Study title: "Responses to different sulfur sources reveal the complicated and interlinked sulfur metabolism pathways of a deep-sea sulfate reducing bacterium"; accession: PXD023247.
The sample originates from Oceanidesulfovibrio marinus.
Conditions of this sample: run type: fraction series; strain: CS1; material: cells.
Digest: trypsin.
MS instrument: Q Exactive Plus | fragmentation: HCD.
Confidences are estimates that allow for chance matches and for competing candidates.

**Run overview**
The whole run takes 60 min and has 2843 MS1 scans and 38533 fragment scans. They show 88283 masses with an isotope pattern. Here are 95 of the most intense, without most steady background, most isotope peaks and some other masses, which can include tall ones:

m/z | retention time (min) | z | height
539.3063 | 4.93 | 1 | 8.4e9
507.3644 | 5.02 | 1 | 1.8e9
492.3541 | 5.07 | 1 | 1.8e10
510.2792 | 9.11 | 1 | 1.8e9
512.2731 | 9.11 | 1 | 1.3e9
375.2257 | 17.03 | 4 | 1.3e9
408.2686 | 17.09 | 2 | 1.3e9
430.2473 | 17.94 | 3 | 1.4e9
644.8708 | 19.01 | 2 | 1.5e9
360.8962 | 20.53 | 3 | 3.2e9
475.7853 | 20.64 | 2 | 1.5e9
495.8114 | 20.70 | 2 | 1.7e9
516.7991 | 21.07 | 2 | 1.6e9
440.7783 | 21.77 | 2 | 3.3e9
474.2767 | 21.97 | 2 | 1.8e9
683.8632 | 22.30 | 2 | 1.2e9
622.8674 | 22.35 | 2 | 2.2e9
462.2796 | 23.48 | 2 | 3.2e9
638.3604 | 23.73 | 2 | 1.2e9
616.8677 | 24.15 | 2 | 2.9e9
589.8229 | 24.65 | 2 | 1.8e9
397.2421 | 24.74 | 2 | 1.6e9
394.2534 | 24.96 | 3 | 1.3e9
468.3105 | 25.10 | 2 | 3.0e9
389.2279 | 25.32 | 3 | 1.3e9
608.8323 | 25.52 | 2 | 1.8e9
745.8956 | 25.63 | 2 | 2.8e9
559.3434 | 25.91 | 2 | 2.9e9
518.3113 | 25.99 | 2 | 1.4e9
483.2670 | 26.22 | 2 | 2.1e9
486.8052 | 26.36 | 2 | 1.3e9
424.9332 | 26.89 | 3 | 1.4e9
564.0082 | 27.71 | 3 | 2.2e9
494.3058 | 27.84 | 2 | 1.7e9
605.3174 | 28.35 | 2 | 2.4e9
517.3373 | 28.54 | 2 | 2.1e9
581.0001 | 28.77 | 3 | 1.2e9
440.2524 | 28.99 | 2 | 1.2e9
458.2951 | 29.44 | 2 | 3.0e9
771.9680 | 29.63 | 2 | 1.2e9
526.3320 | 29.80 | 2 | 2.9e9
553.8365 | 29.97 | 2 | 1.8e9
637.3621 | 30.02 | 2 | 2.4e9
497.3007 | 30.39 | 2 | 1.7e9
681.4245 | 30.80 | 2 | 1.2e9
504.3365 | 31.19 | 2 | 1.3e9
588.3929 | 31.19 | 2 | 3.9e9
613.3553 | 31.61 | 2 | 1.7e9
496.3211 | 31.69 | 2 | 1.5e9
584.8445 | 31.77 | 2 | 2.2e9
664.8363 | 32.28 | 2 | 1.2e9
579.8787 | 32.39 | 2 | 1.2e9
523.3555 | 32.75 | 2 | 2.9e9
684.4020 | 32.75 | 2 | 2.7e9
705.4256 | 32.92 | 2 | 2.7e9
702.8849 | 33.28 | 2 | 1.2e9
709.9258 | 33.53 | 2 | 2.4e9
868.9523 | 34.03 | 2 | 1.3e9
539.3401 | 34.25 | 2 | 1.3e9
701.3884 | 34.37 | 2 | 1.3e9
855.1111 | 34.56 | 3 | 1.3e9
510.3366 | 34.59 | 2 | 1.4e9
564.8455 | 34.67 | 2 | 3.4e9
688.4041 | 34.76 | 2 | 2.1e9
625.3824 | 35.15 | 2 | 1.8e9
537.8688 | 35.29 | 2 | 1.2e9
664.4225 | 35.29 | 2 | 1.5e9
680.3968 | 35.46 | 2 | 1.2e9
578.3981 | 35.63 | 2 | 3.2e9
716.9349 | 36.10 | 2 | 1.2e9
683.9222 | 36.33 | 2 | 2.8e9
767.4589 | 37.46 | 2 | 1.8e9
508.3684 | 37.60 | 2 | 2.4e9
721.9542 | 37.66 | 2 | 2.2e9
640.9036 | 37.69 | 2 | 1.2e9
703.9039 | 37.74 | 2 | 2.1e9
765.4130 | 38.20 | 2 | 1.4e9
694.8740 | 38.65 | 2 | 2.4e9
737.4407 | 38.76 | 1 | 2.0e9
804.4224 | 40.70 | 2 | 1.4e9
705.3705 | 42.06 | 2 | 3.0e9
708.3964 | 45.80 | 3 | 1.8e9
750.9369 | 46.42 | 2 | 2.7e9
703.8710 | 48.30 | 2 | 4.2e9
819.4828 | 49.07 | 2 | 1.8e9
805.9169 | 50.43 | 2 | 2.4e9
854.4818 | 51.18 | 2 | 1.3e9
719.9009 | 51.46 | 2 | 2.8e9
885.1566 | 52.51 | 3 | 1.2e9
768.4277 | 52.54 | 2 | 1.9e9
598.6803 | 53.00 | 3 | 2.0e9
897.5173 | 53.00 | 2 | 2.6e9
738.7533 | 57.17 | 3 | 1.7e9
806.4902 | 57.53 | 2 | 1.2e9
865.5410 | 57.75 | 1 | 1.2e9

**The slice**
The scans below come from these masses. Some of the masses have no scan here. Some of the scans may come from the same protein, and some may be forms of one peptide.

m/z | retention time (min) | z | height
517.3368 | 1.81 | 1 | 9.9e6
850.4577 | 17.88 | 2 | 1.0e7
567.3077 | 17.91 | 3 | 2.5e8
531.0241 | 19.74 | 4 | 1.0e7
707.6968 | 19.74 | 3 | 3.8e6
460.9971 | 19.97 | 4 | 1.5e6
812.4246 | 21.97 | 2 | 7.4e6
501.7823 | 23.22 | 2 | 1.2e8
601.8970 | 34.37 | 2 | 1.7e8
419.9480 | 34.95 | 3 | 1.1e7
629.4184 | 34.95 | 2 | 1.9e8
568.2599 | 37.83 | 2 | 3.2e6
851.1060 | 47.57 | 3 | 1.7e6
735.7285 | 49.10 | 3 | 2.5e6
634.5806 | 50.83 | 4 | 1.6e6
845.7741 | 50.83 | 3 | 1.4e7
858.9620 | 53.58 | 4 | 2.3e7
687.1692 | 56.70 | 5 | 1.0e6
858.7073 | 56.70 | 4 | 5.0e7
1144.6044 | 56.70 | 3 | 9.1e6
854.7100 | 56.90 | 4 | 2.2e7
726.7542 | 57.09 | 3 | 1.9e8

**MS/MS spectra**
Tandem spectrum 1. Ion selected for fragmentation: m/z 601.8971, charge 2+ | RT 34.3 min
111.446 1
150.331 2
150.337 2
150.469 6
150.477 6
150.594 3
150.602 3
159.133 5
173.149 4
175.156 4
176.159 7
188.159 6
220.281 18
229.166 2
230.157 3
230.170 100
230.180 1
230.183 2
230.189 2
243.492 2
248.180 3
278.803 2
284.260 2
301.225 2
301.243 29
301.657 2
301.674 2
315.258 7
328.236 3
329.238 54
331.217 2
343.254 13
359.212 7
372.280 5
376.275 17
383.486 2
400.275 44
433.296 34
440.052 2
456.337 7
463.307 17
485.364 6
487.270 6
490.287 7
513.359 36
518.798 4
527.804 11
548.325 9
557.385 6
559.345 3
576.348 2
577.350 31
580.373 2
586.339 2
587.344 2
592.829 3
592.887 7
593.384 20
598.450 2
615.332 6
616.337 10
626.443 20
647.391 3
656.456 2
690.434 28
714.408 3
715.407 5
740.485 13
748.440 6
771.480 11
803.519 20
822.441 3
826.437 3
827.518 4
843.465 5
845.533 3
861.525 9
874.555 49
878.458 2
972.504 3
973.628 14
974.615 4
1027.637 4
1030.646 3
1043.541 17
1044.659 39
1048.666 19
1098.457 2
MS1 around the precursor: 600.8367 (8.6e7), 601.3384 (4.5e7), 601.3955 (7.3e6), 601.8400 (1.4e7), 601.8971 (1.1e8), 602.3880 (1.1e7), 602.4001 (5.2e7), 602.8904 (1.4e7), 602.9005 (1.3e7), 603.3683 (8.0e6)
Likeliest peptide: (tmt)-VALLNSK(tmt) [near certain]
Fragment matches: y1 +K(tmt) (376.275) | y2 +S (463.307) | y3 +N (577.350) | y4 +L (690.434) | y5 +L (803.519) | y6 +A (874.555) | b1 +(tmt)-V (329.238) | b2 +A (400.275) | b3 +L (513.359) | b4 +L (626.443) | b5 +N (740.485) | b6 +S (827.518) | y3-H2O (559.345) | a1 (301.243) | a2 (372.280) | a3 (485.364) | a4 (598.450) | precursor-H2O(2+) (592.887) | precursor-NH3(2+) (593.384) | whole tag (230.170)

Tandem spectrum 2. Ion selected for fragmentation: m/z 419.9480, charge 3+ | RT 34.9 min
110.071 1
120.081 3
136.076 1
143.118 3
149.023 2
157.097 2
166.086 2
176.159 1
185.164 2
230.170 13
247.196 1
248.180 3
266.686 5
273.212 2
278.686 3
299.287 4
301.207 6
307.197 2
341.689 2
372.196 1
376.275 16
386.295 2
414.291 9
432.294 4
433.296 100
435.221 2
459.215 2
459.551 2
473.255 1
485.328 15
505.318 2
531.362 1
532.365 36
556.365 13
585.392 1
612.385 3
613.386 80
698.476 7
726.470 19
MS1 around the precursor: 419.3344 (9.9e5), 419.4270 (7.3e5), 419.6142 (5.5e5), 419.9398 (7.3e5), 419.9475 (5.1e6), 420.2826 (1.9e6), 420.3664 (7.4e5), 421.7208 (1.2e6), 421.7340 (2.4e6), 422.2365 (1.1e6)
Likeliest peptide: (tmt)-AIAAGIVGK(tmt) [near certain]
Fragment matches: y1 +K(tmt) (376.275) | y2 +G (433.296) | y3 +V (532.365) | y3(2+) (266.686) | b1 +(tmt)-A (301.207) | b2 +I (414.291) | b3 +A (485.328) | b4 +A (556.365) | b5 +G (613.386) | b6 +I (726.470) | a1 (273.212) | a2 (386.295) | a5 (585.392) | a6 (698.476) | int(VG) (157.097) | whole tag (230.170)

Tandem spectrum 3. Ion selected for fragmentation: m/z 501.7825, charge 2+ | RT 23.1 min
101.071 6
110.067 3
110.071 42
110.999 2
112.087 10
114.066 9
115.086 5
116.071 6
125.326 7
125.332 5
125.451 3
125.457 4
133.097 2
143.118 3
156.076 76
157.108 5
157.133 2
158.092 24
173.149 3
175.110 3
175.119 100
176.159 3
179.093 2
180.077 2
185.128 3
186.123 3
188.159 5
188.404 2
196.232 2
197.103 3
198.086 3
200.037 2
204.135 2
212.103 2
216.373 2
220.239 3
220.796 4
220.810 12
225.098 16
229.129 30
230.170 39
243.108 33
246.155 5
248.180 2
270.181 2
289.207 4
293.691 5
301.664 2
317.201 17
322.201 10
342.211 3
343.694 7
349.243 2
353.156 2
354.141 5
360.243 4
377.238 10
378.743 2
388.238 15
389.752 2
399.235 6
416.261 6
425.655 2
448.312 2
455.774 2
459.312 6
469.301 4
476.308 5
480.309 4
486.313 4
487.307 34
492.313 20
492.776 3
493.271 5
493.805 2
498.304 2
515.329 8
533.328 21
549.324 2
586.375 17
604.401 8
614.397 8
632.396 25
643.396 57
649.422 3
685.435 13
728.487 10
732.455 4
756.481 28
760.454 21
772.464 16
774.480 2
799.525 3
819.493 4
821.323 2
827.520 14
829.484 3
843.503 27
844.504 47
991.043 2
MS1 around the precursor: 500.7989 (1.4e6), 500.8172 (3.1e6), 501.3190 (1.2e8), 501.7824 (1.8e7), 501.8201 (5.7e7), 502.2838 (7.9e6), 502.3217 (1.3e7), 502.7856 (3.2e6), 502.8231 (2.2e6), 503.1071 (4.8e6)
Likeliest peptide: (tmt)-FVGVQSH [near certain]
Fragment matches: y1 +H (156.076) | y2 +S (243.108) | b1 +(tmt)-F (377.238) | b2 +V (476.308) | b3 +G (533.328) | b4 +V (632.396) | b5 +Q (760.454) | y2-H2O (225.098) | y3-H2O (353.156) | y3-NH3 (354.141) | b6-H2O (829.484) | a1 (349.243) | a2 (448.312) | a4 (604.401) | a5 (732.455) | precursor-H2O(2+) (492.776) | precursor-NH3(2+) (493.271) | Q immonium (101.071) | H immonium (110.071) | whole tag (230.170)

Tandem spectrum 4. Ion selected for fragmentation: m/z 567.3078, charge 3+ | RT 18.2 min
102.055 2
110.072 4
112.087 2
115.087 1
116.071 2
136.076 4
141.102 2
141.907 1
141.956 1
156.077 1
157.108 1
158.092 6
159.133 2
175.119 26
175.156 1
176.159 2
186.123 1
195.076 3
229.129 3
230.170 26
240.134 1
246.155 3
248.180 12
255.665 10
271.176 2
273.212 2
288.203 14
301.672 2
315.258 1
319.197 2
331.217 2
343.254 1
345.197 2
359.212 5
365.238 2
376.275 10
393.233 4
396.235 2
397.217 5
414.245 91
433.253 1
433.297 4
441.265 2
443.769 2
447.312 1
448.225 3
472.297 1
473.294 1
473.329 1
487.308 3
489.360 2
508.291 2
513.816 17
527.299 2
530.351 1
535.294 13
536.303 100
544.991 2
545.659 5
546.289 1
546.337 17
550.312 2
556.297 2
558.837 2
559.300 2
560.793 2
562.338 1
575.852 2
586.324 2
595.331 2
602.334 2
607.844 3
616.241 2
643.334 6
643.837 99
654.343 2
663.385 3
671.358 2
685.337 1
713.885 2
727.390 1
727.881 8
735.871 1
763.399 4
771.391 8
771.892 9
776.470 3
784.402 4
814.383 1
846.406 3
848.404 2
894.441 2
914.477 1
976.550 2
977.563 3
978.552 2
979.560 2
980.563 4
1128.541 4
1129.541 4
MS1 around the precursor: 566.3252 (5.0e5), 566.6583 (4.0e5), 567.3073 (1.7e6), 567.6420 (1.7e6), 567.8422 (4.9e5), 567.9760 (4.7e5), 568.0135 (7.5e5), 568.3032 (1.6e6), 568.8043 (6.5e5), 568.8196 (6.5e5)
Likeliest peptide: (tmt)-YYEEK(tmt)DPAAR [near certain]
Fragment matches: y1 +R (175.119) | y2 +A (246.155) | y4 +PA (414.245) | y6(2+) +K(tmt)D (443.769) | y7(2+) +E (508.291) | y9(2+) +YE (654.343) | b1 +(tmt)-Y (393.233) | b2 +Y (556.297) | b3 +E (685.337) | b4 +E (814.383) | b5(2+) +K(tmt) (586.324) | b6(2+) +D (643.837) | b8(2+) +PA (727.881) | b9(2+) +A (763.399) | y1-H2O (157.108) | y1-NH3 (158.092) | y2-NH3 (229.129) | y4-H2O (396.235) | y4-NH3 (397.217) | a1 (365.238) | int(PAA) (240.134) | int(K(tmt)D) (473.294) | int(EK(tmt)) (487.308) | int(EK(tmt)D) (602.334) | E immonium (102.055) | R-NH3 immonium (112.087) | Y immonium (136.076) | whole tag (230.170)

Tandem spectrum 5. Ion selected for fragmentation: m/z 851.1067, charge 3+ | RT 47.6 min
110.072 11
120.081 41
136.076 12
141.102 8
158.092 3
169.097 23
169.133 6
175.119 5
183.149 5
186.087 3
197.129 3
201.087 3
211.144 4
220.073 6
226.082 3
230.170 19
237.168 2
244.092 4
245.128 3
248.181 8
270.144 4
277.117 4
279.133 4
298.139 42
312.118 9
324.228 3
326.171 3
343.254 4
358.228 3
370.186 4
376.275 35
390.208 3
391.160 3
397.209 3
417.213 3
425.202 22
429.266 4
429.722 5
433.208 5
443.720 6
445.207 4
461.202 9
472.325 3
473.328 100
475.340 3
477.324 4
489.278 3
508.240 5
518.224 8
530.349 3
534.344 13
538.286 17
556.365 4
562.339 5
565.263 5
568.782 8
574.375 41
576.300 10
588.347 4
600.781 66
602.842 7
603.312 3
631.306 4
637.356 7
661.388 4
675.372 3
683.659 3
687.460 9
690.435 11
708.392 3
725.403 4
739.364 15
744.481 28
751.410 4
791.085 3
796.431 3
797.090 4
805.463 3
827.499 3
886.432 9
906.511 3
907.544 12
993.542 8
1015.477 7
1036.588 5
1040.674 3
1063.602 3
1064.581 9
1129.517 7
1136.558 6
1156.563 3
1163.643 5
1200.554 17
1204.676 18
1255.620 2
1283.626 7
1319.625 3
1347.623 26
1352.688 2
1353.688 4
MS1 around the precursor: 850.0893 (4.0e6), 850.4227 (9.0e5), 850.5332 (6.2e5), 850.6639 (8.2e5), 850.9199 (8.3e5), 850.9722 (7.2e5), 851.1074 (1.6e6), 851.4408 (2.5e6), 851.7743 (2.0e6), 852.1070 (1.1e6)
Likeliest peptide: (tmt)-QAM(ox)YFENAFPAEYGITPK(tmt) [near certain]
Fragment matches: y1 +K(tmt) (376.275) | y2 +P (473.328) | y2(2+) (237.168) | y3 +T (574.375) | y4 +I (687.460) | y5 +G (744.481) | y6 +Y (907.544) | y7 +E (1036.588) | y9 +PA (1204.676) | y9(2+) (602.842) | b1 +(tmt)-Q (358.228) | b2 +A (429.266) | b3 +M(ox) (576.300) | b4 +Y (739.364) | b5 +F (886.432) | b6 +E (1015.477) | b7 +N (1129.517) | b8 +A (1200.554) | b9 +F (1347.623) | y3-H2O (556.365) | b8-CH4SO (1136.558) | b9-CH4SO (1283.626) | a9 (1319.625) | int(PA-CO) (141.102) | int(NA-CO) (158.092) | int(PA) (169.097) | int(NA) (186.087) | int(AE) (201.087) | int(EN-H2O) (226.082) | int(EN) (244.092) | int(FP) (245.128) | int(FE) (277.117) | int(PAE) (298.139) | int(FEN) (391.160) | int(FPAE) (445.207) | int(PAEY) (461.202) | int(PAEYG) (518.224) | int(PAEYGI) (631.306) | F immonium (120.081) | Y immonium (136.076) | whole tag (230.170)

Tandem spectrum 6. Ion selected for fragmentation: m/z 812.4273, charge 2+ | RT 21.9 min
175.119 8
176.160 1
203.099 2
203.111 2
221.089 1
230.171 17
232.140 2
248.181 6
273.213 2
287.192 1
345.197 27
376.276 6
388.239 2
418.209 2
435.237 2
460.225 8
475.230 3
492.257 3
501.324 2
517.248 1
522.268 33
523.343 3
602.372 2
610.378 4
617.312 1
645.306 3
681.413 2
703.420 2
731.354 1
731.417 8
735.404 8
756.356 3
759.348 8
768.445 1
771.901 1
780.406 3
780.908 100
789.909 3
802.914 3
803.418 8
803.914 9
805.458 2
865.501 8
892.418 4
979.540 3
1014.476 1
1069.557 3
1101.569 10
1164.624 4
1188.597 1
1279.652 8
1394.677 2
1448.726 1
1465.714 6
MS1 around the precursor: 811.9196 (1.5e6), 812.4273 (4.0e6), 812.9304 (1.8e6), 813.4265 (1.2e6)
Likeliest peptide: (tmt)-N(deam)DGQNPSASFK(tmt) [near certain]
Fragment matches: y1 +K(tmt) (376.276) | y2 +F (523.343) | y3 +S (610.378) | y4 +A (681.413) | y5 +S (768.445) | y6 +P (865.501) | y7 +N (979.540) | y9 +GQ (1164.624) | y10 +D (1279.652) | b1 +(tmt)-N(deam) (345.197) | b2 +D (460.225) | b3 +G (517.248) | b4 +Q (645.306) | b5 +N (759.348) | b8 +PSA (1014.476) | a4 (617.312) | a5 (731.354) | precursor-H2O(2+) (803.418) | precursor-NH3(2+) (803.914) | whole tag (230.171)

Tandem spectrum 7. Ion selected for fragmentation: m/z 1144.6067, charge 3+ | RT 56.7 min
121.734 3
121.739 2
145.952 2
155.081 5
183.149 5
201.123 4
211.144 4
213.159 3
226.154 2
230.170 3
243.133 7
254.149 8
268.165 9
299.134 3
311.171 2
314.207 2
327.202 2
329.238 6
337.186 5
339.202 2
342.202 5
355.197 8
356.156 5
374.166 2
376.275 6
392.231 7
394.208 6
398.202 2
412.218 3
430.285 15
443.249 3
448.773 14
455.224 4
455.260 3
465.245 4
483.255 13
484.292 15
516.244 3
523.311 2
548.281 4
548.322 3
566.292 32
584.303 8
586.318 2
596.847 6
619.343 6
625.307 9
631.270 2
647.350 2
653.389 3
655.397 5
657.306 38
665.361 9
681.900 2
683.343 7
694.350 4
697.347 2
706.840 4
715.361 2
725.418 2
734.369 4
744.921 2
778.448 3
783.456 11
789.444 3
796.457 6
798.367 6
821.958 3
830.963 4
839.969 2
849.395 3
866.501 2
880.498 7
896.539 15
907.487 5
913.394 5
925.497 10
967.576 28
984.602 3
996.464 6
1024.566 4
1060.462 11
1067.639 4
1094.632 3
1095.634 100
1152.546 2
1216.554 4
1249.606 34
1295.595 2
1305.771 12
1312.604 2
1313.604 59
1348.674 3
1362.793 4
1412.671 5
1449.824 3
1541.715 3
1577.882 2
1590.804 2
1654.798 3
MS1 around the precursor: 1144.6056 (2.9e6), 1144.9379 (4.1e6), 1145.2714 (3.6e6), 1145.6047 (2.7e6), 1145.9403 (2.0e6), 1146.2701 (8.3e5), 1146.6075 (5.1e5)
Likeliest peptide: (tmt)-VTPQQLAQPLGSGATVLEVPGVFDDC(cam)M(ox)K(tmt) [near certain]
Fragment matches: y1 +K(tmt) (376.275) | y2 +M(ox) (523.311) | y3 +C(cam) (683.343) | y4 +D (798.367) | y5 +D (913.394) | y6 +F (1060.462) | y8 +GV (1216.554) | y9 +P (1313.604) | y9(2+) (657.306) | y10 +V (1412.671) | y10(2+) (706.840) | y11 +E (1541.715) | y12 +L (1654.798) | b1 +(tmt)-V (329.238) | b2 +T (430.285) | b4 +PQ (655.397) | b5 +Q (783.456) | b6 +L (896.539) | b7 +A (967.576) | b8 +Q (1095.634) | b10 +PL (1305.771) | b11 +G (1362.793) | b12 +S (1449.824) | b14 +GA (1577.882) | y3-CH4SO (619.343) | y4-CH4SO (734.369) | y5-CH4SO (849.395) | y6-CH4SO (996.464) | y8-CH4SO (1152.546) | y9-CH4SO (1249.606) | y9-H2O (1295.595) | y9-CH4SO(2+) (625.307) | y10-CH4SO (1348.674) | y12-CH4SO (1590.804) | a8 (1067.639) | int(PG) (155.081) | int(PL-CO) (183.149) | int(TV) (201.123) | int(PL) (211.144) | int(VL) (213.159) | int(LE) (243.133) | int(VPG) (254.149) | int(PLG) (268.165) | int(TVL) (314.207) | int(QPL) (339.202) | int(VLE) (342.202) | int(PLGS) (355.197) | int(PLGSG) (412.218) | int(TVLE) (443.249) | int(TPQQ) (455.224) | int(PLGSGA) (483.255) | int(PGVFD) (516.244) | int(PGVFDD) (631.270) | whole tag (230.170)

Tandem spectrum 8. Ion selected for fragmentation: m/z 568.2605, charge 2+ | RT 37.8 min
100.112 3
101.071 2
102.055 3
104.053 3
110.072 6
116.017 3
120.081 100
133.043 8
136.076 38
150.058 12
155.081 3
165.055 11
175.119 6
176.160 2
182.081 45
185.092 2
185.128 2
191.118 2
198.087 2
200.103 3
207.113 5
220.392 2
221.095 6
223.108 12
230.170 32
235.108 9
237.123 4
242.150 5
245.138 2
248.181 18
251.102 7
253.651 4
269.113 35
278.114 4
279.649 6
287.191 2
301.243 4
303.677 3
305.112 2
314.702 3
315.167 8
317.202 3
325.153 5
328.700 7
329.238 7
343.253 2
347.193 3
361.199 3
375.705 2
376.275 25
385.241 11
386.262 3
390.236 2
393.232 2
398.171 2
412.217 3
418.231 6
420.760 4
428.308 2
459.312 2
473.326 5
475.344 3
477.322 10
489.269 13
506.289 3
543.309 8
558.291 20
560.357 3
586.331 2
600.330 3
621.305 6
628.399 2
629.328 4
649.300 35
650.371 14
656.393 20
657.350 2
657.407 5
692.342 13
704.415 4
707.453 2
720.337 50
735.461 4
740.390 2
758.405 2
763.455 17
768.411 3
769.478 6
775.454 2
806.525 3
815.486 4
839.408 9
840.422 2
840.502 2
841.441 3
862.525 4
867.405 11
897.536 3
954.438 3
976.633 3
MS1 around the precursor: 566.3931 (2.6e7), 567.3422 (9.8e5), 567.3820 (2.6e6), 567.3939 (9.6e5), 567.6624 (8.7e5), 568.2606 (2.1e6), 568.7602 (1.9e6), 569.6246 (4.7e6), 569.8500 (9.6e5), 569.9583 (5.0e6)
Likeliest peptide: (tmt)-GMAC(cam)AFSY [near certain]
Fragment matches: y1 +Y (182.081) | y2 +S (269.113) | b1 +(tmt)-G (287.191) | b2 +M (418.231) | b3 +A (489.269) | b4 +C(cam) (649.300) | b5 +A (720.337) | b6 +F (867.405) | b7 +S (954.438) | y2-H2O (251.102) | y3-H2O (398.171) | a2 (390.236) | a4 (621.305) | a5 (692.342) | a6 (839.408) | int(FS-CO) (207.113) | int(FS) (235.108) | M immonium (104.053) | F immonium (120.081) | C(cam) immonium (133.043) | Y immonium (136.076) | whole tag (230.170)

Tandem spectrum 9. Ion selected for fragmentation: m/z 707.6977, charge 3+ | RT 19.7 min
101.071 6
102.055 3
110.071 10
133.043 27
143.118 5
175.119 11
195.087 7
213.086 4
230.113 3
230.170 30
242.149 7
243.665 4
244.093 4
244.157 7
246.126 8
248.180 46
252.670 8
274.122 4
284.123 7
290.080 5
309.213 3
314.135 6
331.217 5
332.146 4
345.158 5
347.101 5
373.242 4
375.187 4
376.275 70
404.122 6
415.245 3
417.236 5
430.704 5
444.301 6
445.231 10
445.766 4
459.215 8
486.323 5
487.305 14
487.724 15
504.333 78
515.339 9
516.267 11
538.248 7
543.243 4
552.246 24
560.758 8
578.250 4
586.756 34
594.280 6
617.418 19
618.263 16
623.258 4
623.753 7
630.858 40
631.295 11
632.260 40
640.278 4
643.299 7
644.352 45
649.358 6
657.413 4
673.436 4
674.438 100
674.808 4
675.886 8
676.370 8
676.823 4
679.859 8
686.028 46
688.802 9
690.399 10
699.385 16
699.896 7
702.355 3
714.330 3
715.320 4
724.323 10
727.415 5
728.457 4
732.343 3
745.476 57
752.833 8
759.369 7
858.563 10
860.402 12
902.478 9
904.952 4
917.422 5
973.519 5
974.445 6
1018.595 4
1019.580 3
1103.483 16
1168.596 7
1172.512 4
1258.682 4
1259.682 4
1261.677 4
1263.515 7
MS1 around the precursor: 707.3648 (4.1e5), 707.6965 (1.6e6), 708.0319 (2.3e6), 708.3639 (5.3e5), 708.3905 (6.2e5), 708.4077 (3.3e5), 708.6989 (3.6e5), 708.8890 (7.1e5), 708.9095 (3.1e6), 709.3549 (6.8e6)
Likeliest peptide: HGHIADTQGGEC(cam)LAGLQK(tmt) [near certain]
Fragment matches: y1 +K(tmt) (376.275) | y2 +Q (504.333) | y2(2+) (252.670) | y3 +L (617.418) | y3(2+) (309.213) | y4 +G (674.438) | y5 +A (745.476) | y5(2+) (373.242) | y6 +L (858.563) | y7 +C(cam) (1018.595) | y10 +GGE (1261.677) | b2 +HG (195.087) | b3 +H (332.146) | b4 +I (445.231) | b5 +A (516.267) | b6 +D (631.295) | b7 +T (732.343) | b8 +Q (860.402) | b8(2+) (430.704) | b9 +G (917.422) | b9(2+) (459.215) | b10 +G (974.445) | b10(2+) (487.724) | b11 +E (1103.483) | b11(2+) (552.246) | b12 +C(cam) (1263.515) | b12(2+) (632.260) | b13(2+) +L (688.802) | b14(2+) +A (724.323) | b15(2+) +G (752.833) | y2-H2O (486.323) | y2-NH3 (487.305) | y2-NH3(2+) (244.157) | y4-NH3 (657.413) | b3-H2O (314.135) | b7-H2O (714.330) | b11-H2O(2+) (543.243) | b12-H2O(2+) (623.258) | b12-NH3(2+) (623.753) | b14-H2O(2+) (715.320) | a4 (417.236) | int(TQ) (230.113) | int(LQ) (242.149) | int(GGE) (244.093) | int(C(cam)L-CO) (246.126) | int(C(cam)L) (274.122) | int(EC(cam)) (290.080) | int(C(cam)LA) (345.158) | int(GEC(cam)) (347.101) | int(GGEC(cam)) (404.122) | Q immonium (101.071) | E immonium (102.055) | H immonium (110.071) | C(cam) immonium (133.043) | whole tag (230.170)

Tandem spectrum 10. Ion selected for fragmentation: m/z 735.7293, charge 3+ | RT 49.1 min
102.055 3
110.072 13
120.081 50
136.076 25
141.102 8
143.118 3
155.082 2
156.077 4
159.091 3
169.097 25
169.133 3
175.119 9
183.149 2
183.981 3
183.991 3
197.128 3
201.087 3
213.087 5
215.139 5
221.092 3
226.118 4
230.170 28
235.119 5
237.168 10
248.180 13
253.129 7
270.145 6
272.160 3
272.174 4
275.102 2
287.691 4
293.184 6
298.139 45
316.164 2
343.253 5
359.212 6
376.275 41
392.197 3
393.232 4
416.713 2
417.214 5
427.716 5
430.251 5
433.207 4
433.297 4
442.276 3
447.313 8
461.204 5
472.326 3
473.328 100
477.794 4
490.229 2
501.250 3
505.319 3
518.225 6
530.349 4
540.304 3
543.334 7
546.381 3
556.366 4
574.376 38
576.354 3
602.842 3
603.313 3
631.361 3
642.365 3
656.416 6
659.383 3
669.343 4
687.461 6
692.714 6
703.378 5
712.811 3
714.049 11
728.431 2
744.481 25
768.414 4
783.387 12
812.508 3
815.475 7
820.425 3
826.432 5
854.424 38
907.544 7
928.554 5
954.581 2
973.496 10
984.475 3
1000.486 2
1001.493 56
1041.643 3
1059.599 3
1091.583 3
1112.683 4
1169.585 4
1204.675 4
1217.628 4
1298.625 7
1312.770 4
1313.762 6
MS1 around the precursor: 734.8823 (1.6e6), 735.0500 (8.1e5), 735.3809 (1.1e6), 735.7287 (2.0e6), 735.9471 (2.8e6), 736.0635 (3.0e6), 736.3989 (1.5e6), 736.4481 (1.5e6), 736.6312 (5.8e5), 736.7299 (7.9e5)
Against scan 5, the neutral mass is about 346.13 Da lighter. Shared peaks include that scan's y2, y2(2+), y3, y4, y5, y6, y9 and y9(2+). Shifted by that mass: that scan's b4 to 393.232 (b1 here), b5 to 540.304 (b2 here), b6 to 669.343 (b3 here), b7 to 783.387 (b4 here), b8 to 854.424 (b5 here).
Likeliest peptide: (tmt)-YFENAFPAEYGITPK(tmt) [near certain]
Fragment matches: y1 +K(tmt) (376.275) | y2 +P (473.328) | y2(2+) (237.168) | y3 +T (574.376) | y3(2+) (287.691) | y4 +I (687.461) | y5 +G (744.481) | y6 +Y (907.544) | y9 +PAE (1204.675) | y9(2+) (602.842) | b1 +(tmt)-Y (393.232) | b2 +F (540.304) | b3 +E (669.343) | b4 +N (783.387) | b5 +A (854.424) | b6 +F (1001.493) | b8 +PA (1169.585) | b9 +E (1298.625) | y3-H2O (556.366) | y11-NH3(2+) (703.378) | b6-NH3 (984.475) | a5 (826.432) | a6 (973.496) | int(PA-CO) (141.102) | int(PA) (169.097) | int(IT-H2O) (197.128) | int(AE) (201.087) | int(IT) (215.139) | int(YG) (221.092) | int(GIT) (272.160) | int(PAE) (298.139) | int(AFP) (316.164) | int(PAEY) (461.204) | int(PAEYG) (518.225) | E immonium (102.055) | F immonium (120.081) | Y immonium (136.076) | whole tag (230.170)

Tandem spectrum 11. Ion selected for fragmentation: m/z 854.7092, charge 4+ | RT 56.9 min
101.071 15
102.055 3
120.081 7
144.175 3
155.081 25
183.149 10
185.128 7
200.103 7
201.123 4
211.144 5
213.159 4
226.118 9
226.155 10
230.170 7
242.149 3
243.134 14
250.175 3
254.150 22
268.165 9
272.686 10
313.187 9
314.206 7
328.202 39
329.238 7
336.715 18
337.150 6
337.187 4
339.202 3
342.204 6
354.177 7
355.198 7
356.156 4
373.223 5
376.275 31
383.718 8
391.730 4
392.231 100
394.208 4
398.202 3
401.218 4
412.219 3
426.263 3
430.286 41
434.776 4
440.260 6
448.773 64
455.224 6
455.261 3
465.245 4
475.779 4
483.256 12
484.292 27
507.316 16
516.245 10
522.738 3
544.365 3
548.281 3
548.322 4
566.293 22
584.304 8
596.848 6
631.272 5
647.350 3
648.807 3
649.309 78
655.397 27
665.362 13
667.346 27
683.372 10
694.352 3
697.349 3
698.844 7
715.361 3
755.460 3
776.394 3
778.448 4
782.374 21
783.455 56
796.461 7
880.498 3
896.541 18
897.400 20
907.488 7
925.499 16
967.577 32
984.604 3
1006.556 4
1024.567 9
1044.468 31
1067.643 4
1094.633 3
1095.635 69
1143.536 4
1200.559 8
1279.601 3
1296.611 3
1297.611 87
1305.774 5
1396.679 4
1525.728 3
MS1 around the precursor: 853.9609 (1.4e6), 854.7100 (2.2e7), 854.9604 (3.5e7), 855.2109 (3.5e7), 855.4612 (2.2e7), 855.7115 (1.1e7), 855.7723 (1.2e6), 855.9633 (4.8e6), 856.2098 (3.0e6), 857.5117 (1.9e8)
Relative to scan 7, the neutral mass is about 15.99 Da lighter. The peaks in common include scan 7's b2, b4, b5, b6, b7, b8, b10 and y1. Moved by the same mass: that scan's y2 to 507.316, y3 to 667.346, y4 to 782.374, y5 to 897.400, y6 to 1044.468.
Likeliest peptide: (tmt)-VTPQQLAQPLGSGATVLEVPGVFDDC(cam)MK(tmt) [near certain]
Fragment matches: y1 +K(tmt) (376.275) | y2 +M (507.316) | y3 +C(cam) (667.346) | y4 +D (782.374) | y5 +D (897.400) | y6 +F (1044.468) | y6(2+) (522.738) | y7 +V (1143.536) | y8 +G (1200.559) | y9 +P (1297.611) | y9(2+) (649.309) | y10 +V (1396.679) | y10(2+) (698.844) | y11 +E (1525.728) | b1 +(tmt)-V (329.238) | b2 +T (430.286) | b4 +PQ (655.397) | b5 +Q (783.455) | b6 +L (896.541) | b7 +A (967.577) | b8 +Q (1095.635) | b10 +PL (1305.774) | y9-H2O (1279.601) | a5 (755.460) | a8 (1067.643) | int(PG) (155.081) | int(PL-CO) (183.149) | int(LA) (185.128) | int(AQ) (200.103) | int(TV) (201.123) | int(PL) (211.144) | int(VL) (213.159) | int(PQ) (226.118) | int(QL) (242.149) | int(LE) (243.134) | int(VPG) (254.150) | int(PLG) (268.165) | int(QLA) (313.187) | int(TVL) (314.206) | int(QPL) (339.202) | int(VLE) (342.204) | int(PQQ) (354.177) | int(PLGS) (355.198) | int(PGVF) (401.218) | int(PLGSG) (412.219) | int(TPQQ) (455.224) | int(PLGSGA) (483.256) | int(PGVFD) (516.245) | int(PGVFDD) (631.272) | Q immonium (101.071) | E immonium (102.055) | F immonium (120.081) | whole tag (230.170)

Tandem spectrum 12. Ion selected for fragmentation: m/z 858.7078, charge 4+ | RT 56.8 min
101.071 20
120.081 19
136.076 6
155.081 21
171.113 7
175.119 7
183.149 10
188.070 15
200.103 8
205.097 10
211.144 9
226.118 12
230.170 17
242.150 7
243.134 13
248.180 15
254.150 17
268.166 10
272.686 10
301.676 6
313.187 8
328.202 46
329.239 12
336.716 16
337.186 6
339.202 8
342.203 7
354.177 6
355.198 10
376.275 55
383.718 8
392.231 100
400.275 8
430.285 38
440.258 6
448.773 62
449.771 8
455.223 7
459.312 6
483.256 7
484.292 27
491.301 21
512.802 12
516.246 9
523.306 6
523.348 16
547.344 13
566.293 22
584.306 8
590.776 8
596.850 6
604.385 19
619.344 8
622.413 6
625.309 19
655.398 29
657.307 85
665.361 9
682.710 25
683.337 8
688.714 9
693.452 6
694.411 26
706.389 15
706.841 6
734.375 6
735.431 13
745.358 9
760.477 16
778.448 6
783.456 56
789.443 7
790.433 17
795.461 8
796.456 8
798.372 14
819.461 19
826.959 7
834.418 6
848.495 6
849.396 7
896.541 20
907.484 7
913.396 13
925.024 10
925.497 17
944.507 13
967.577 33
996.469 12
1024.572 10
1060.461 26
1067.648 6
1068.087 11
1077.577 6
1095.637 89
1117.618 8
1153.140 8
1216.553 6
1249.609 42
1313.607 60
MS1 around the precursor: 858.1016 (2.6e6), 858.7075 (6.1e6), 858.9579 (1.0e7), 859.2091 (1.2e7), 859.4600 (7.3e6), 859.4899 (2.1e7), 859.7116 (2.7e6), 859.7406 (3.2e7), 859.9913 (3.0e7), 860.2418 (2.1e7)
The same neutral mass as scan 7, in a different charge state and at about the same time. Recurring here: that scan's y3, y4, y5, y6, y8, y9, y9(2+) and y10(2+).
Likeliest peptide: (tmt)-VTPQQLAQPLGSGATVLEVPGVFDDC(cam)M(ox)K(tmt) [near certain]
Fragment matches: y1 +K(tmt) (376.275) | y2 +M(ox) (523.306) | y3 +C(cam) (683.337) | y4 +D (798.372) | y5 +D (913.396) | y6 +F (1060.461) | y8 +GV (1216.553) | y9 +P (1313.607) | y9(2+) (657.307) | y10(2+) +V (706.841) | b1 +(tmt)-V (329.239) | b2 +T (430.285) | b4 +PQ (655.398) | b5 +Q (783.456) | b6 +L (896.541) | b7 +A (967.577) | b8 +Q (1095.637) | y2-CH4SO (459.312) | y3-CH4SO (619.344) | y4-CH4SO (734.375) | y5-CH4SO (849.396) | y6-CH4SO (996.469) | y9-CH4SO (1249.609) | y9-CH4SO(2+) (625.309) | a8 (1067.648) | int(VPG) (254.150) | int(PLG) (268.166) | int(QLA) (313.187) | int(QPL) (339.202) | int(VLE) (342.203) | int(PQQ) (354.177) | int(PLGS) (355.198) | int(TPQQ) (455.223) | int(PLGSGA) (483.256) | int(PGVFD) (516.246) | Q immonium (101.071) | F immonium (120.081) | whole tag (230.170)

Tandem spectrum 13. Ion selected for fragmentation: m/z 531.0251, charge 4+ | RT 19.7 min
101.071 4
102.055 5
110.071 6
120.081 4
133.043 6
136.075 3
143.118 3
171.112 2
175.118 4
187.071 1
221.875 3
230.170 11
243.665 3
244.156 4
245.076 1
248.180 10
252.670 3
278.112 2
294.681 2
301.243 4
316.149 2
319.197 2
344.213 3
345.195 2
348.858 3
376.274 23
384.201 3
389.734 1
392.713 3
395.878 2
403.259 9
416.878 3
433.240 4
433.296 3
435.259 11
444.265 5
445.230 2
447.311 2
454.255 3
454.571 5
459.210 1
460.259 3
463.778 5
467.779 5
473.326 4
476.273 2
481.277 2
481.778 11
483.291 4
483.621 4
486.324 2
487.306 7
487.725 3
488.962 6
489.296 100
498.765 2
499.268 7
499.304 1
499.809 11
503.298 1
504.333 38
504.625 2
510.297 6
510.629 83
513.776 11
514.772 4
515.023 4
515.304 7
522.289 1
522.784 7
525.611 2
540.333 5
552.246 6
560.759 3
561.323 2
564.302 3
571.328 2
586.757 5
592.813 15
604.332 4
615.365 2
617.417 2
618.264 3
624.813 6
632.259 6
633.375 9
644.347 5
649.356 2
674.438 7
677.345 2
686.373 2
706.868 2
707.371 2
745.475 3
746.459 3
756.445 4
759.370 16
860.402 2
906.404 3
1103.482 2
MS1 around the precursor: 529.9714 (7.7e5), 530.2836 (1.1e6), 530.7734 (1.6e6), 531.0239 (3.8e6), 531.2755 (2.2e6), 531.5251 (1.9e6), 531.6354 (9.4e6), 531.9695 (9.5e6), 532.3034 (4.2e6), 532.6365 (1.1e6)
The same neutral mass as scan 9, at another charge and at about the same time. The peaks in common include scan 9's b11(2+), b12(2+), y1, y2, y2(2+), y3, y4 and y5.
Likeliest peptide: HGHIADTQGGEC(cam)LAGLQK(tmt) [near certain]
Fragment matches: y1 +K(tmt) (376.274) | y2 +Q (504.333) | y2(2+) (252.670) | y3 +L (617.417) | y4 +G (674.438) | y5 +A (745.475) | b4 (445.230) | b6(2+) +AD (316.149) | b8 +TQ (860.402) | b9(2+) +G (459.210) | b10(2+) +G (487.725) | b11 +E (1103.482) | b11(2+) (552.246) | b12(2+) +C(cam) (632.259) | y2-H2O (486.324) | y2-NH3 (487.306) | y2-NH3(2+) (244.156) | Q immonium (101.071) | E immonium (102.055) | H immonium (110.071) | C(cam) immonium (133.043) | whole tag (230.170)

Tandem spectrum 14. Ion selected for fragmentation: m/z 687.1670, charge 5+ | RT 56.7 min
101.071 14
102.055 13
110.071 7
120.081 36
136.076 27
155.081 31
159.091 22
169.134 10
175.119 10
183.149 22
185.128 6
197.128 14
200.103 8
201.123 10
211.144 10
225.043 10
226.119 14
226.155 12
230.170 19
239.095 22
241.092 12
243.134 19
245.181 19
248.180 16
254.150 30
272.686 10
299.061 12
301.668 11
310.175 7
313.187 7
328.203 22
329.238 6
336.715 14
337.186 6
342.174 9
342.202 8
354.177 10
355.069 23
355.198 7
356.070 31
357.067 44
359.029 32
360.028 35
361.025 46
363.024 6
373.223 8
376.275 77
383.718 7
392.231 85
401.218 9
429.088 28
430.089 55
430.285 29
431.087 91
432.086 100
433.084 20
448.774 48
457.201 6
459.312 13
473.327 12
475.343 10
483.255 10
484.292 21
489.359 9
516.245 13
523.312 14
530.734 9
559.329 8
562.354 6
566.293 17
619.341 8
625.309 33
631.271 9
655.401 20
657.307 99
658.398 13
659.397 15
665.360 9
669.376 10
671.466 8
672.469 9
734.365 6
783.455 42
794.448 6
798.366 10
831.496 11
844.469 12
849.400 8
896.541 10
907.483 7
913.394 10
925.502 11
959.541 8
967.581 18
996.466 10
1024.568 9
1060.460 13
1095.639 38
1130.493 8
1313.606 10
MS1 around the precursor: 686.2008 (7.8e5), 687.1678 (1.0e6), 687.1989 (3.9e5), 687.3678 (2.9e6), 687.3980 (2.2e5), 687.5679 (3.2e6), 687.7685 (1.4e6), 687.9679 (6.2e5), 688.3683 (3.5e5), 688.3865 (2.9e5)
The same neutral mass as scan 7, at another charge and at about the same time. The peaks in common include scan 7's b8, y1, y2, y4, y5, y6, y9 and y9(2+).
Likeliest peptide: (tmt)-VTPQQLAQPLGSGATVLEVPGVFDDC(cam)M(ox)K(tmt) [near certain]
Fragment matches: y1 +K(tmt) (376.275) | y2 +M(ox) (523.312) | y3(2+) +C(cam) (342.174) | y4 +D (798.366) | y5 +D (913.394) | y5(2+) (457.201) | y6 +F (1060.460) | y6(2+) (530.734) | y9 +PGV (1313.606) | y9(2+) (657.307) | b1 +(tmt)-V (329.238) | b2 +T (430.285) | b4 +PQ (655.401) | b5 +Q (783.455) | b6 +L (896.541) | b7 +A (967.581) | b8 +Q (1095.639) | y2-CH4SO (459.312) | y3-CH4SO (619.341) | y3-CH4SO(2+) (310.175) | y4-CH4SO (734.365) | y5-CH4SO (849.400) | y6-CH4SO (996.466) | y9-CH4SO(2+) (625.309) | int(VPG) (254.150) | int(QLA) (313.187) | int(VLE) (342.202) | int(PQQ) (354.177) | int(PLGS) (355.198) | int(PGVF) (401.218) | int(PLGSGA) (483.255) | int(PGVFD) (516.245) | int(PGVFDD) (631.271) | Q immonium (101.071) | E immonium (102.055) | F immonium (120.081) | whole tag (230.170)

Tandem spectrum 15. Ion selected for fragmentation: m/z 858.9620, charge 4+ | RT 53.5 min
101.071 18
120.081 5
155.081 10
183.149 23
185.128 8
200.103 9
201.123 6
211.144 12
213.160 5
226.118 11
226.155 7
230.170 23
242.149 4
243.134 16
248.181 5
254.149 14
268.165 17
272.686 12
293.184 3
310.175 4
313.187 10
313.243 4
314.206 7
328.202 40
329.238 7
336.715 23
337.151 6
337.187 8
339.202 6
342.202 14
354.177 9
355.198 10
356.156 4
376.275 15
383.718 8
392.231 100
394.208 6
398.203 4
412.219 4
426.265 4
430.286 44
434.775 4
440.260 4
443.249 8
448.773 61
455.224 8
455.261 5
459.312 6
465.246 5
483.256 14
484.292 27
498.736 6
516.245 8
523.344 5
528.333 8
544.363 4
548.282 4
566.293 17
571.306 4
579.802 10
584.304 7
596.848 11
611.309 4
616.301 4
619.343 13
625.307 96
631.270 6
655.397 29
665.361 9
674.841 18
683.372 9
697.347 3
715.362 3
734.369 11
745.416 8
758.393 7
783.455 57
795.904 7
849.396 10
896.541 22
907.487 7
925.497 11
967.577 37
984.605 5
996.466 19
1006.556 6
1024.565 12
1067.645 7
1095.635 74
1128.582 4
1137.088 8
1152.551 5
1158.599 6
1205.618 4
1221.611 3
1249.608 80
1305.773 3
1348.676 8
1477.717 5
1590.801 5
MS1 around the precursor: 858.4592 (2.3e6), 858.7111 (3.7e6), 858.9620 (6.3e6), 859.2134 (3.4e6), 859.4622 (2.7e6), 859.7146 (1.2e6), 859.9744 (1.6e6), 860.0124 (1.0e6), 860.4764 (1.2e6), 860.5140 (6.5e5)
Likeliest peptide: (tmt)-VTPQQLAQPLGSGATVLEVPGVFDDC(cam)M(ox)K(tmt) isolated at M+1 [likely]; alternatively (tmt)-VTPQQLAQPLGSGATVLEVP(ox)GVFDDC(cam)MK(tmt) isolated at M+1 [long shot]
These differ only in where the modification sits.
Fragment matches under the best match: y1 +K(tmt) (376.275) | b1 +(tmt)-V (329.238) | b2 +T (430.286) | b4 +PQ (655.397) | b5 +Q (783.455) | b6 +L (896.541) | b7 +A (967.577) | b8 +Q (1095.635) | b10 +PL (1305.773) | y2-CH4SO (459.312) | y3-CH4SO (619.343) | y4-CH4SO (734.369) | y5-CH4SO (849.396) | y6-CH4SO (996.466) | y8-CH4SO (1152.551) | y9-CH4SO (1249.608) | y10-CH4SO (1348.676) | y11-CH4SO (1477.717) | y12-CH4SO (1590.801) | a8 (1067.645) | int(VPG) (254.149) | int(PLG) (268.165) | int(QLA) (313.187) | int(TVL) (314.206) | int(QPL) (339.202) | int(VLE) (342.202) | int(PQQ) (354.177) | int(PLGS) (355.198) | int(PLGSG) (412.219) | int(TVLE) (443.249) | int(TPQQ) (455.224) | int(PLGSGA) (483.256) | int(PGVFD) (516.245) | int(PGVFDD) (631.270) | Q immonium (101.071) | F immonium (120.081) | whole tag (230.170)

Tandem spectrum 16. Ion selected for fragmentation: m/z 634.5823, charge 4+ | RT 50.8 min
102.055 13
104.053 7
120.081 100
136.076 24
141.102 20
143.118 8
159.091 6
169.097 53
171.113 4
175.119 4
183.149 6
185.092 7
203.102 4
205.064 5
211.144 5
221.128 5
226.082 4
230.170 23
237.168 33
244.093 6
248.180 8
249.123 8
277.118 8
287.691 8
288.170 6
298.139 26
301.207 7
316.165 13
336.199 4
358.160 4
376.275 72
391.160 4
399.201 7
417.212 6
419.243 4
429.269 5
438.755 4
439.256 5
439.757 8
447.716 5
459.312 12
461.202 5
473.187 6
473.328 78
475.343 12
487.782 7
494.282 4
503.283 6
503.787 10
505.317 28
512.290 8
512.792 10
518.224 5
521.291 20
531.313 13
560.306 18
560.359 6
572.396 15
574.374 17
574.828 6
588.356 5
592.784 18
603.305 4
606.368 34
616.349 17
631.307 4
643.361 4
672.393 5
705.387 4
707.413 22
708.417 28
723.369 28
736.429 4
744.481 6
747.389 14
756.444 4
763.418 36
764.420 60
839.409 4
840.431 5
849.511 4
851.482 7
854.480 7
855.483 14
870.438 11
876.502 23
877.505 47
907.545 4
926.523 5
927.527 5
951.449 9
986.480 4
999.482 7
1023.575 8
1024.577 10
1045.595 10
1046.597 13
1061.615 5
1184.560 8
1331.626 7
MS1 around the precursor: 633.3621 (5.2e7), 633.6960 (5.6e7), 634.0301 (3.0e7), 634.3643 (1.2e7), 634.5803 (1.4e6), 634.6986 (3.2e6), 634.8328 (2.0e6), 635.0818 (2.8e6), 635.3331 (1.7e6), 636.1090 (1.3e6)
Relative to scan 5, the neutral mass is about 16.00 Da lighter. Recurring here: scan 5's b2, y1, y2, y2(2+), y3, y5 and y6. Shifted by that mass: that scan's b3 to 560.306, b4 to 723.369, b5 to 870.438, b6 to 999.482, b8 to 1184.560.
Likeliest peptide: (tmt)-QAMYFENAFPAEYGITPK(tmt) [near certain]
Fragment matches: y1 +K(tmt) (376.275) | y2 +P (473.328) | y2(2+) (237.168) | y3 +T (574.374) | y3(2+) (287.691) | y5 +GI (744.481) | y6 +Y (907.545) | b2 +(tmt)-QA (429.269) | b3 +M (560.306) | b4 +Y (723.369) | b5 +F (870.438) | b6 +E (999.482) | b8 +NA (1184.560) | b9 +F (1331.626) | int(PAE) (298.139) | int(AFP) (316.165) | int(FEN) (391.160) | int(PAEY) (461.202) | int(PAEYG) (518.224) | int(PAEYGI) (631.307) | E immonium (102.055) | M immonium (104.053) | F immonium (120.081) | Y immonium (136.076) | whole tag (230.170)

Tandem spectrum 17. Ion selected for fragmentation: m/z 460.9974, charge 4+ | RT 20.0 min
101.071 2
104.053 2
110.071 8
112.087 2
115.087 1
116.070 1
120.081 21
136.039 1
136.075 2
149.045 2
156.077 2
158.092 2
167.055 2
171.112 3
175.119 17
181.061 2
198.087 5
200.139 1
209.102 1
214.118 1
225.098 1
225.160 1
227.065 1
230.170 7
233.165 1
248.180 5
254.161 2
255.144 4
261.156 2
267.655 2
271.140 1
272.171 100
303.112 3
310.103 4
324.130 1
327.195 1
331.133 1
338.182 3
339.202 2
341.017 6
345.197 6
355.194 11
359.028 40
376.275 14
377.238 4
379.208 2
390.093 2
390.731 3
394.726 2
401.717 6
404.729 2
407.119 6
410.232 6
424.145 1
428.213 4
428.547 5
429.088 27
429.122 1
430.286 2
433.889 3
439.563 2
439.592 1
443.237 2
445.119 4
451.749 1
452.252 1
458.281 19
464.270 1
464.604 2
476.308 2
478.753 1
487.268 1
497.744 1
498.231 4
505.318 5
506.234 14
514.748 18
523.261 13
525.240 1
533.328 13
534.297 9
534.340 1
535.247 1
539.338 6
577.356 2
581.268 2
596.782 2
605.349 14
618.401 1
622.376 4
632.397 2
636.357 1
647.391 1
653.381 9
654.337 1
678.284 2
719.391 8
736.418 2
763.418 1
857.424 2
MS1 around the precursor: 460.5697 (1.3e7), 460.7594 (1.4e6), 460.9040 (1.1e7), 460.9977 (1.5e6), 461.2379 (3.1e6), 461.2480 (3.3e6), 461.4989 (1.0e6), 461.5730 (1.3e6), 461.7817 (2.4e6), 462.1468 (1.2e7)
Compared with scan 3, this peptide measures about 838.41 Da heavier. Shared peaks include scan 3's b1, b2, b3 and b4.
Likeliest peptide: (tmt)-FVGVQSHHADPVYR [near certain]
Fragment matches: y1 +R (175.119) | y2 +Y (338.182) | y4 +PV (534.297) | y4(2+) (267.655) | y7 +HAD (857.424) | y8(2+) +H (497.744) | b1 +(tmt)-F (377.238) | b2 +V (476.308) | b3 +G (533.328) | b4 +V (632.397) | b10(2+) (654.337) | y1-NH3 (158.092) | y10-NH3(2+) (596.782) | Q immonium (101.071) | H immonium (110.071) | R-NH3 immonium (112.087) | F immonium (120.081) | Y immonium (136.075) | whole tag (230.170)

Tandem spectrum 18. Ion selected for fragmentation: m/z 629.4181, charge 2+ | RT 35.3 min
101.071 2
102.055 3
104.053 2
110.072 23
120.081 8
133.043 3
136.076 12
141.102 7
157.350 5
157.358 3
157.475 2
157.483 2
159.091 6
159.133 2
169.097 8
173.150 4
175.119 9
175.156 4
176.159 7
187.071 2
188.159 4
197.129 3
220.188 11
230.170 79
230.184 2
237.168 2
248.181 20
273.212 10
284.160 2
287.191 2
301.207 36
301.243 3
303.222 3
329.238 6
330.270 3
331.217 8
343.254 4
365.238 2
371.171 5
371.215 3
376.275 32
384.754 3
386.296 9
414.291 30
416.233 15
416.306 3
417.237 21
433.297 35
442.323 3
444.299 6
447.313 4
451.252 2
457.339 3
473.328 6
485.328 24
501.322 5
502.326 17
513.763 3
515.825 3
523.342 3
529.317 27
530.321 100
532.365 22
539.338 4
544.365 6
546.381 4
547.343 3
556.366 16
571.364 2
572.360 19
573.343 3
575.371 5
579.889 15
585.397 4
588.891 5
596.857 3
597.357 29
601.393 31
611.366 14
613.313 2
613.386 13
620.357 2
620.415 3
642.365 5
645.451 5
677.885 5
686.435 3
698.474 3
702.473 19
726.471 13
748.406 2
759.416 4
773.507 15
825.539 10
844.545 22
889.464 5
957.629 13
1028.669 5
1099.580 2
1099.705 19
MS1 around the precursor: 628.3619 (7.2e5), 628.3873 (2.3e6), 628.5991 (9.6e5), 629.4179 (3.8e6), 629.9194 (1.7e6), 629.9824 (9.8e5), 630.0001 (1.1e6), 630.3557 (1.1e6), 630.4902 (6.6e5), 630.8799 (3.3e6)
Same neutral mass as scan 2, in a different charge state and at about the same time. Recurring here: scan 2's b2, b3, b4, b5, b6, y1, y2 and y3.
Likeliest peptide: (tmt)-AIAAGIVGK(tmt) [near certain]
Fragment matches: y1 +K(tmt) (376.275) | y2 +G (433.297) | y3 +V (532.365) | y4 +I (645.451) | y5 +G (702.473) | y6 +A (773.507) | y7 +A (844.545) | y8 +I (957.629) | b1 +(tmt)-A (301.207) | b2 +I (414.291) | b3 +A (485.328) | b4 +A (556.366) | b5 +G (613.386) | b6 +I (726.471) | b7 +V (825.539) | a1 (273.212) | a2 (386.296) | a6 (698.474) | precursor-H2O(2+) (620.415) | whole tag (230.170)

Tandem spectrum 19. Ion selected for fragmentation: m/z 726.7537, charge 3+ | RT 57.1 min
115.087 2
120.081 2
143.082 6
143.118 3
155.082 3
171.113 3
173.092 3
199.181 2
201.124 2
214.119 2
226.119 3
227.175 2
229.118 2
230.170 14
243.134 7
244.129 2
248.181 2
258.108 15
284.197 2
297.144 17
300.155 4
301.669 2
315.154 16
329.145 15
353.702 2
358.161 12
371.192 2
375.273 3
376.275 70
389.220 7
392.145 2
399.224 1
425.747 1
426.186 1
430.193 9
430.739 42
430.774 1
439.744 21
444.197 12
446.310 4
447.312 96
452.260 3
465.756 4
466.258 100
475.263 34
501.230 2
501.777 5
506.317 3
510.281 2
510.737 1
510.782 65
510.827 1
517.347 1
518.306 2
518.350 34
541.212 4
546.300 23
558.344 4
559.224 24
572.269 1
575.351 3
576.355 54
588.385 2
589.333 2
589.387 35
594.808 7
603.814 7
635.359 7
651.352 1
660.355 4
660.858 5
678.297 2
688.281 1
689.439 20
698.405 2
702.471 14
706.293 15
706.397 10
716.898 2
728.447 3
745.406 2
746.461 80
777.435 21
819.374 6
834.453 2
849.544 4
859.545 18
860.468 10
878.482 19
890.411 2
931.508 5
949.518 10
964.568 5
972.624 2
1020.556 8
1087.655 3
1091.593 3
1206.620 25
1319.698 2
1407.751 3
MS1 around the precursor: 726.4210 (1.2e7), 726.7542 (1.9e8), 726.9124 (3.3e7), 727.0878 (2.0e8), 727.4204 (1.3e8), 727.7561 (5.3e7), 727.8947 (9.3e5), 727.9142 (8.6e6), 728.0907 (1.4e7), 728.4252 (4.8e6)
Likeliest peptide: (tmt)-YLEAATAAADLLGLEAK(tmt) [near certain]
Fragment matches: y1 +K(tmt) (376.275) | y2 +A (447.312) | y3 +E (576.355) | y4 +L (689.439) | y5 +G (746.461) | y6 +L (859.545) | y7 +L (972.624) | y8 +D (1087.655) | b2 +(tmt)-YL (506.317) | b3 +E (635.359) | b4 +A (706.397) | b5 +A (777.435) | b6 +T (878.482) | b7 +A (949.518) | b8 +A (1020.556) | b9 +A (1091.593) | b10 +D (1206.620) | b11 +L (1319.698) | y3-H2O (558.344) | y5-H2O (728.447) | b6-H2O (860.468) | b7-H2O (931.508) | int(AA-CO) (115.087) | int(AA) (143.082) | int(LG-CO) (143.118) | int(AT-H2O) (155.082) | int(LG) (171.113) | int(AT) (173.092) | int(LL-CO) (199.181) | int(DL-CO) (201.124) | int(AAA) (214.119) | int(AAT-H2O) (226.119) | int(LL) (227.175) | int(DL) (229.118) | int(LE) (243.134) | int(AAT) (244.129) | int(AAD) (258.108) | int(LLG) (284.197) | int(ADL) (300.155) | int(AAAD) (329.145) | int(AADL) (371.192) | int(DLLG) (399.224) | whole tag (230.170)

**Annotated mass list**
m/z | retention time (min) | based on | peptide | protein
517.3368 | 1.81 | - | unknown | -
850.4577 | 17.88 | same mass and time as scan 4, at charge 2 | (tmt)-YYEEK(tmt)DPAAR | thrC
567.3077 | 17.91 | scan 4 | (tmt)-YYEEK(tmt)DPAAR | thrC
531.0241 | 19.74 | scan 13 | HGHIADTQGGEC(cam)LAGLQK(tmt) | thrC
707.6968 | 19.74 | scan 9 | HGHIADTQGGEC(cam)LAGLQK(tmt) | thrC
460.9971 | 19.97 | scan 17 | (tmt)-FVGVQSHHADPVYR | thrC
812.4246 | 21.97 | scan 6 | (tmt)-N(deam)DGQNPSASFK(tmt) | thrC
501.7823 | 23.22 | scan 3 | (tmt)-FVGVQSH | thrC
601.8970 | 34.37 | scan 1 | (tmt)-VALLNSK(tmt) | thrC
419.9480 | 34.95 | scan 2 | (tmt)-AIAAGIVGK(tmt) | thrC
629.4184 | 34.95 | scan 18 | (tmt)-AIAAGIVGK(tmt) | thrC
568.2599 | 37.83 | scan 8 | (tmt)-GMAC(cam)AFSY | thrC
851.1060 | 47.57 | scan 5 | (tmt)-QAM(ox)YFENAFPAEYGITPK(tmt) | thrC
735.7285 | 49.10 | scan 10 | (tmt)-YFENAFPAEYGITPK(tmt) | thrC
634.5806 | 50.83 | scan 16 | (tmt)-QAMYFENAFPAEYGITPK(tmt) | thrC
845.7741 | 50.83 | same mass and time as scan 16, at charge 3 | (tmt)-QAMYFENAFPAEYGITPK(tmt) | thrC
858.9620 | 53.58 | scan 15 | (tmt)-VTPQQLAQPLGSGATVLEVPGVFDDC(cam)M(ox)K(tmt) isolated at M+1 (site uncertain) | thrC
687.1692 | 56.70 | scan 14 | (tmt)-VTPQQLAQPLGSGATVLEVPGVFDDC(cam)M(ox)K(tmt) | thrC
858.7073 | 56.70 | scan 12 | (tmt)-VTPQQLAQPLGSGATVLEVPGVFDDC(cam)M(ox)K(tmt) | thrC
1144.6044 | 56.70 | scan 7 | (tmt)-VTPQQLAQPLGSGATVLEVPGVFDDC(cam)M(ox)K(tmt) | thrC
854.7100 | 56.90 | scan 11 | (tmt)-VTPQQLAQPLGSGATVLEVPGVFDDC(cam)MK(tmt) | thrC
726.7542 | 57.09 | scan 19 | (tmt)-YLEAATAAADLLGLEAK(tmt) | thrC

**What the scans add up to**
- Scans 1, 2, 3, 4, 5, 6, 7, 8, 9, 10, 11, 12, 13, 14, 15, 16, 17, 18 and 19: 12 peptides of Threonine synthase (thrC, A0A6P1ZHD2). These scans cover residues 109-119, 122-129, 178-205, 216-222, 282-305, 367-393, 412-429 and 454-470 of its 471 residues.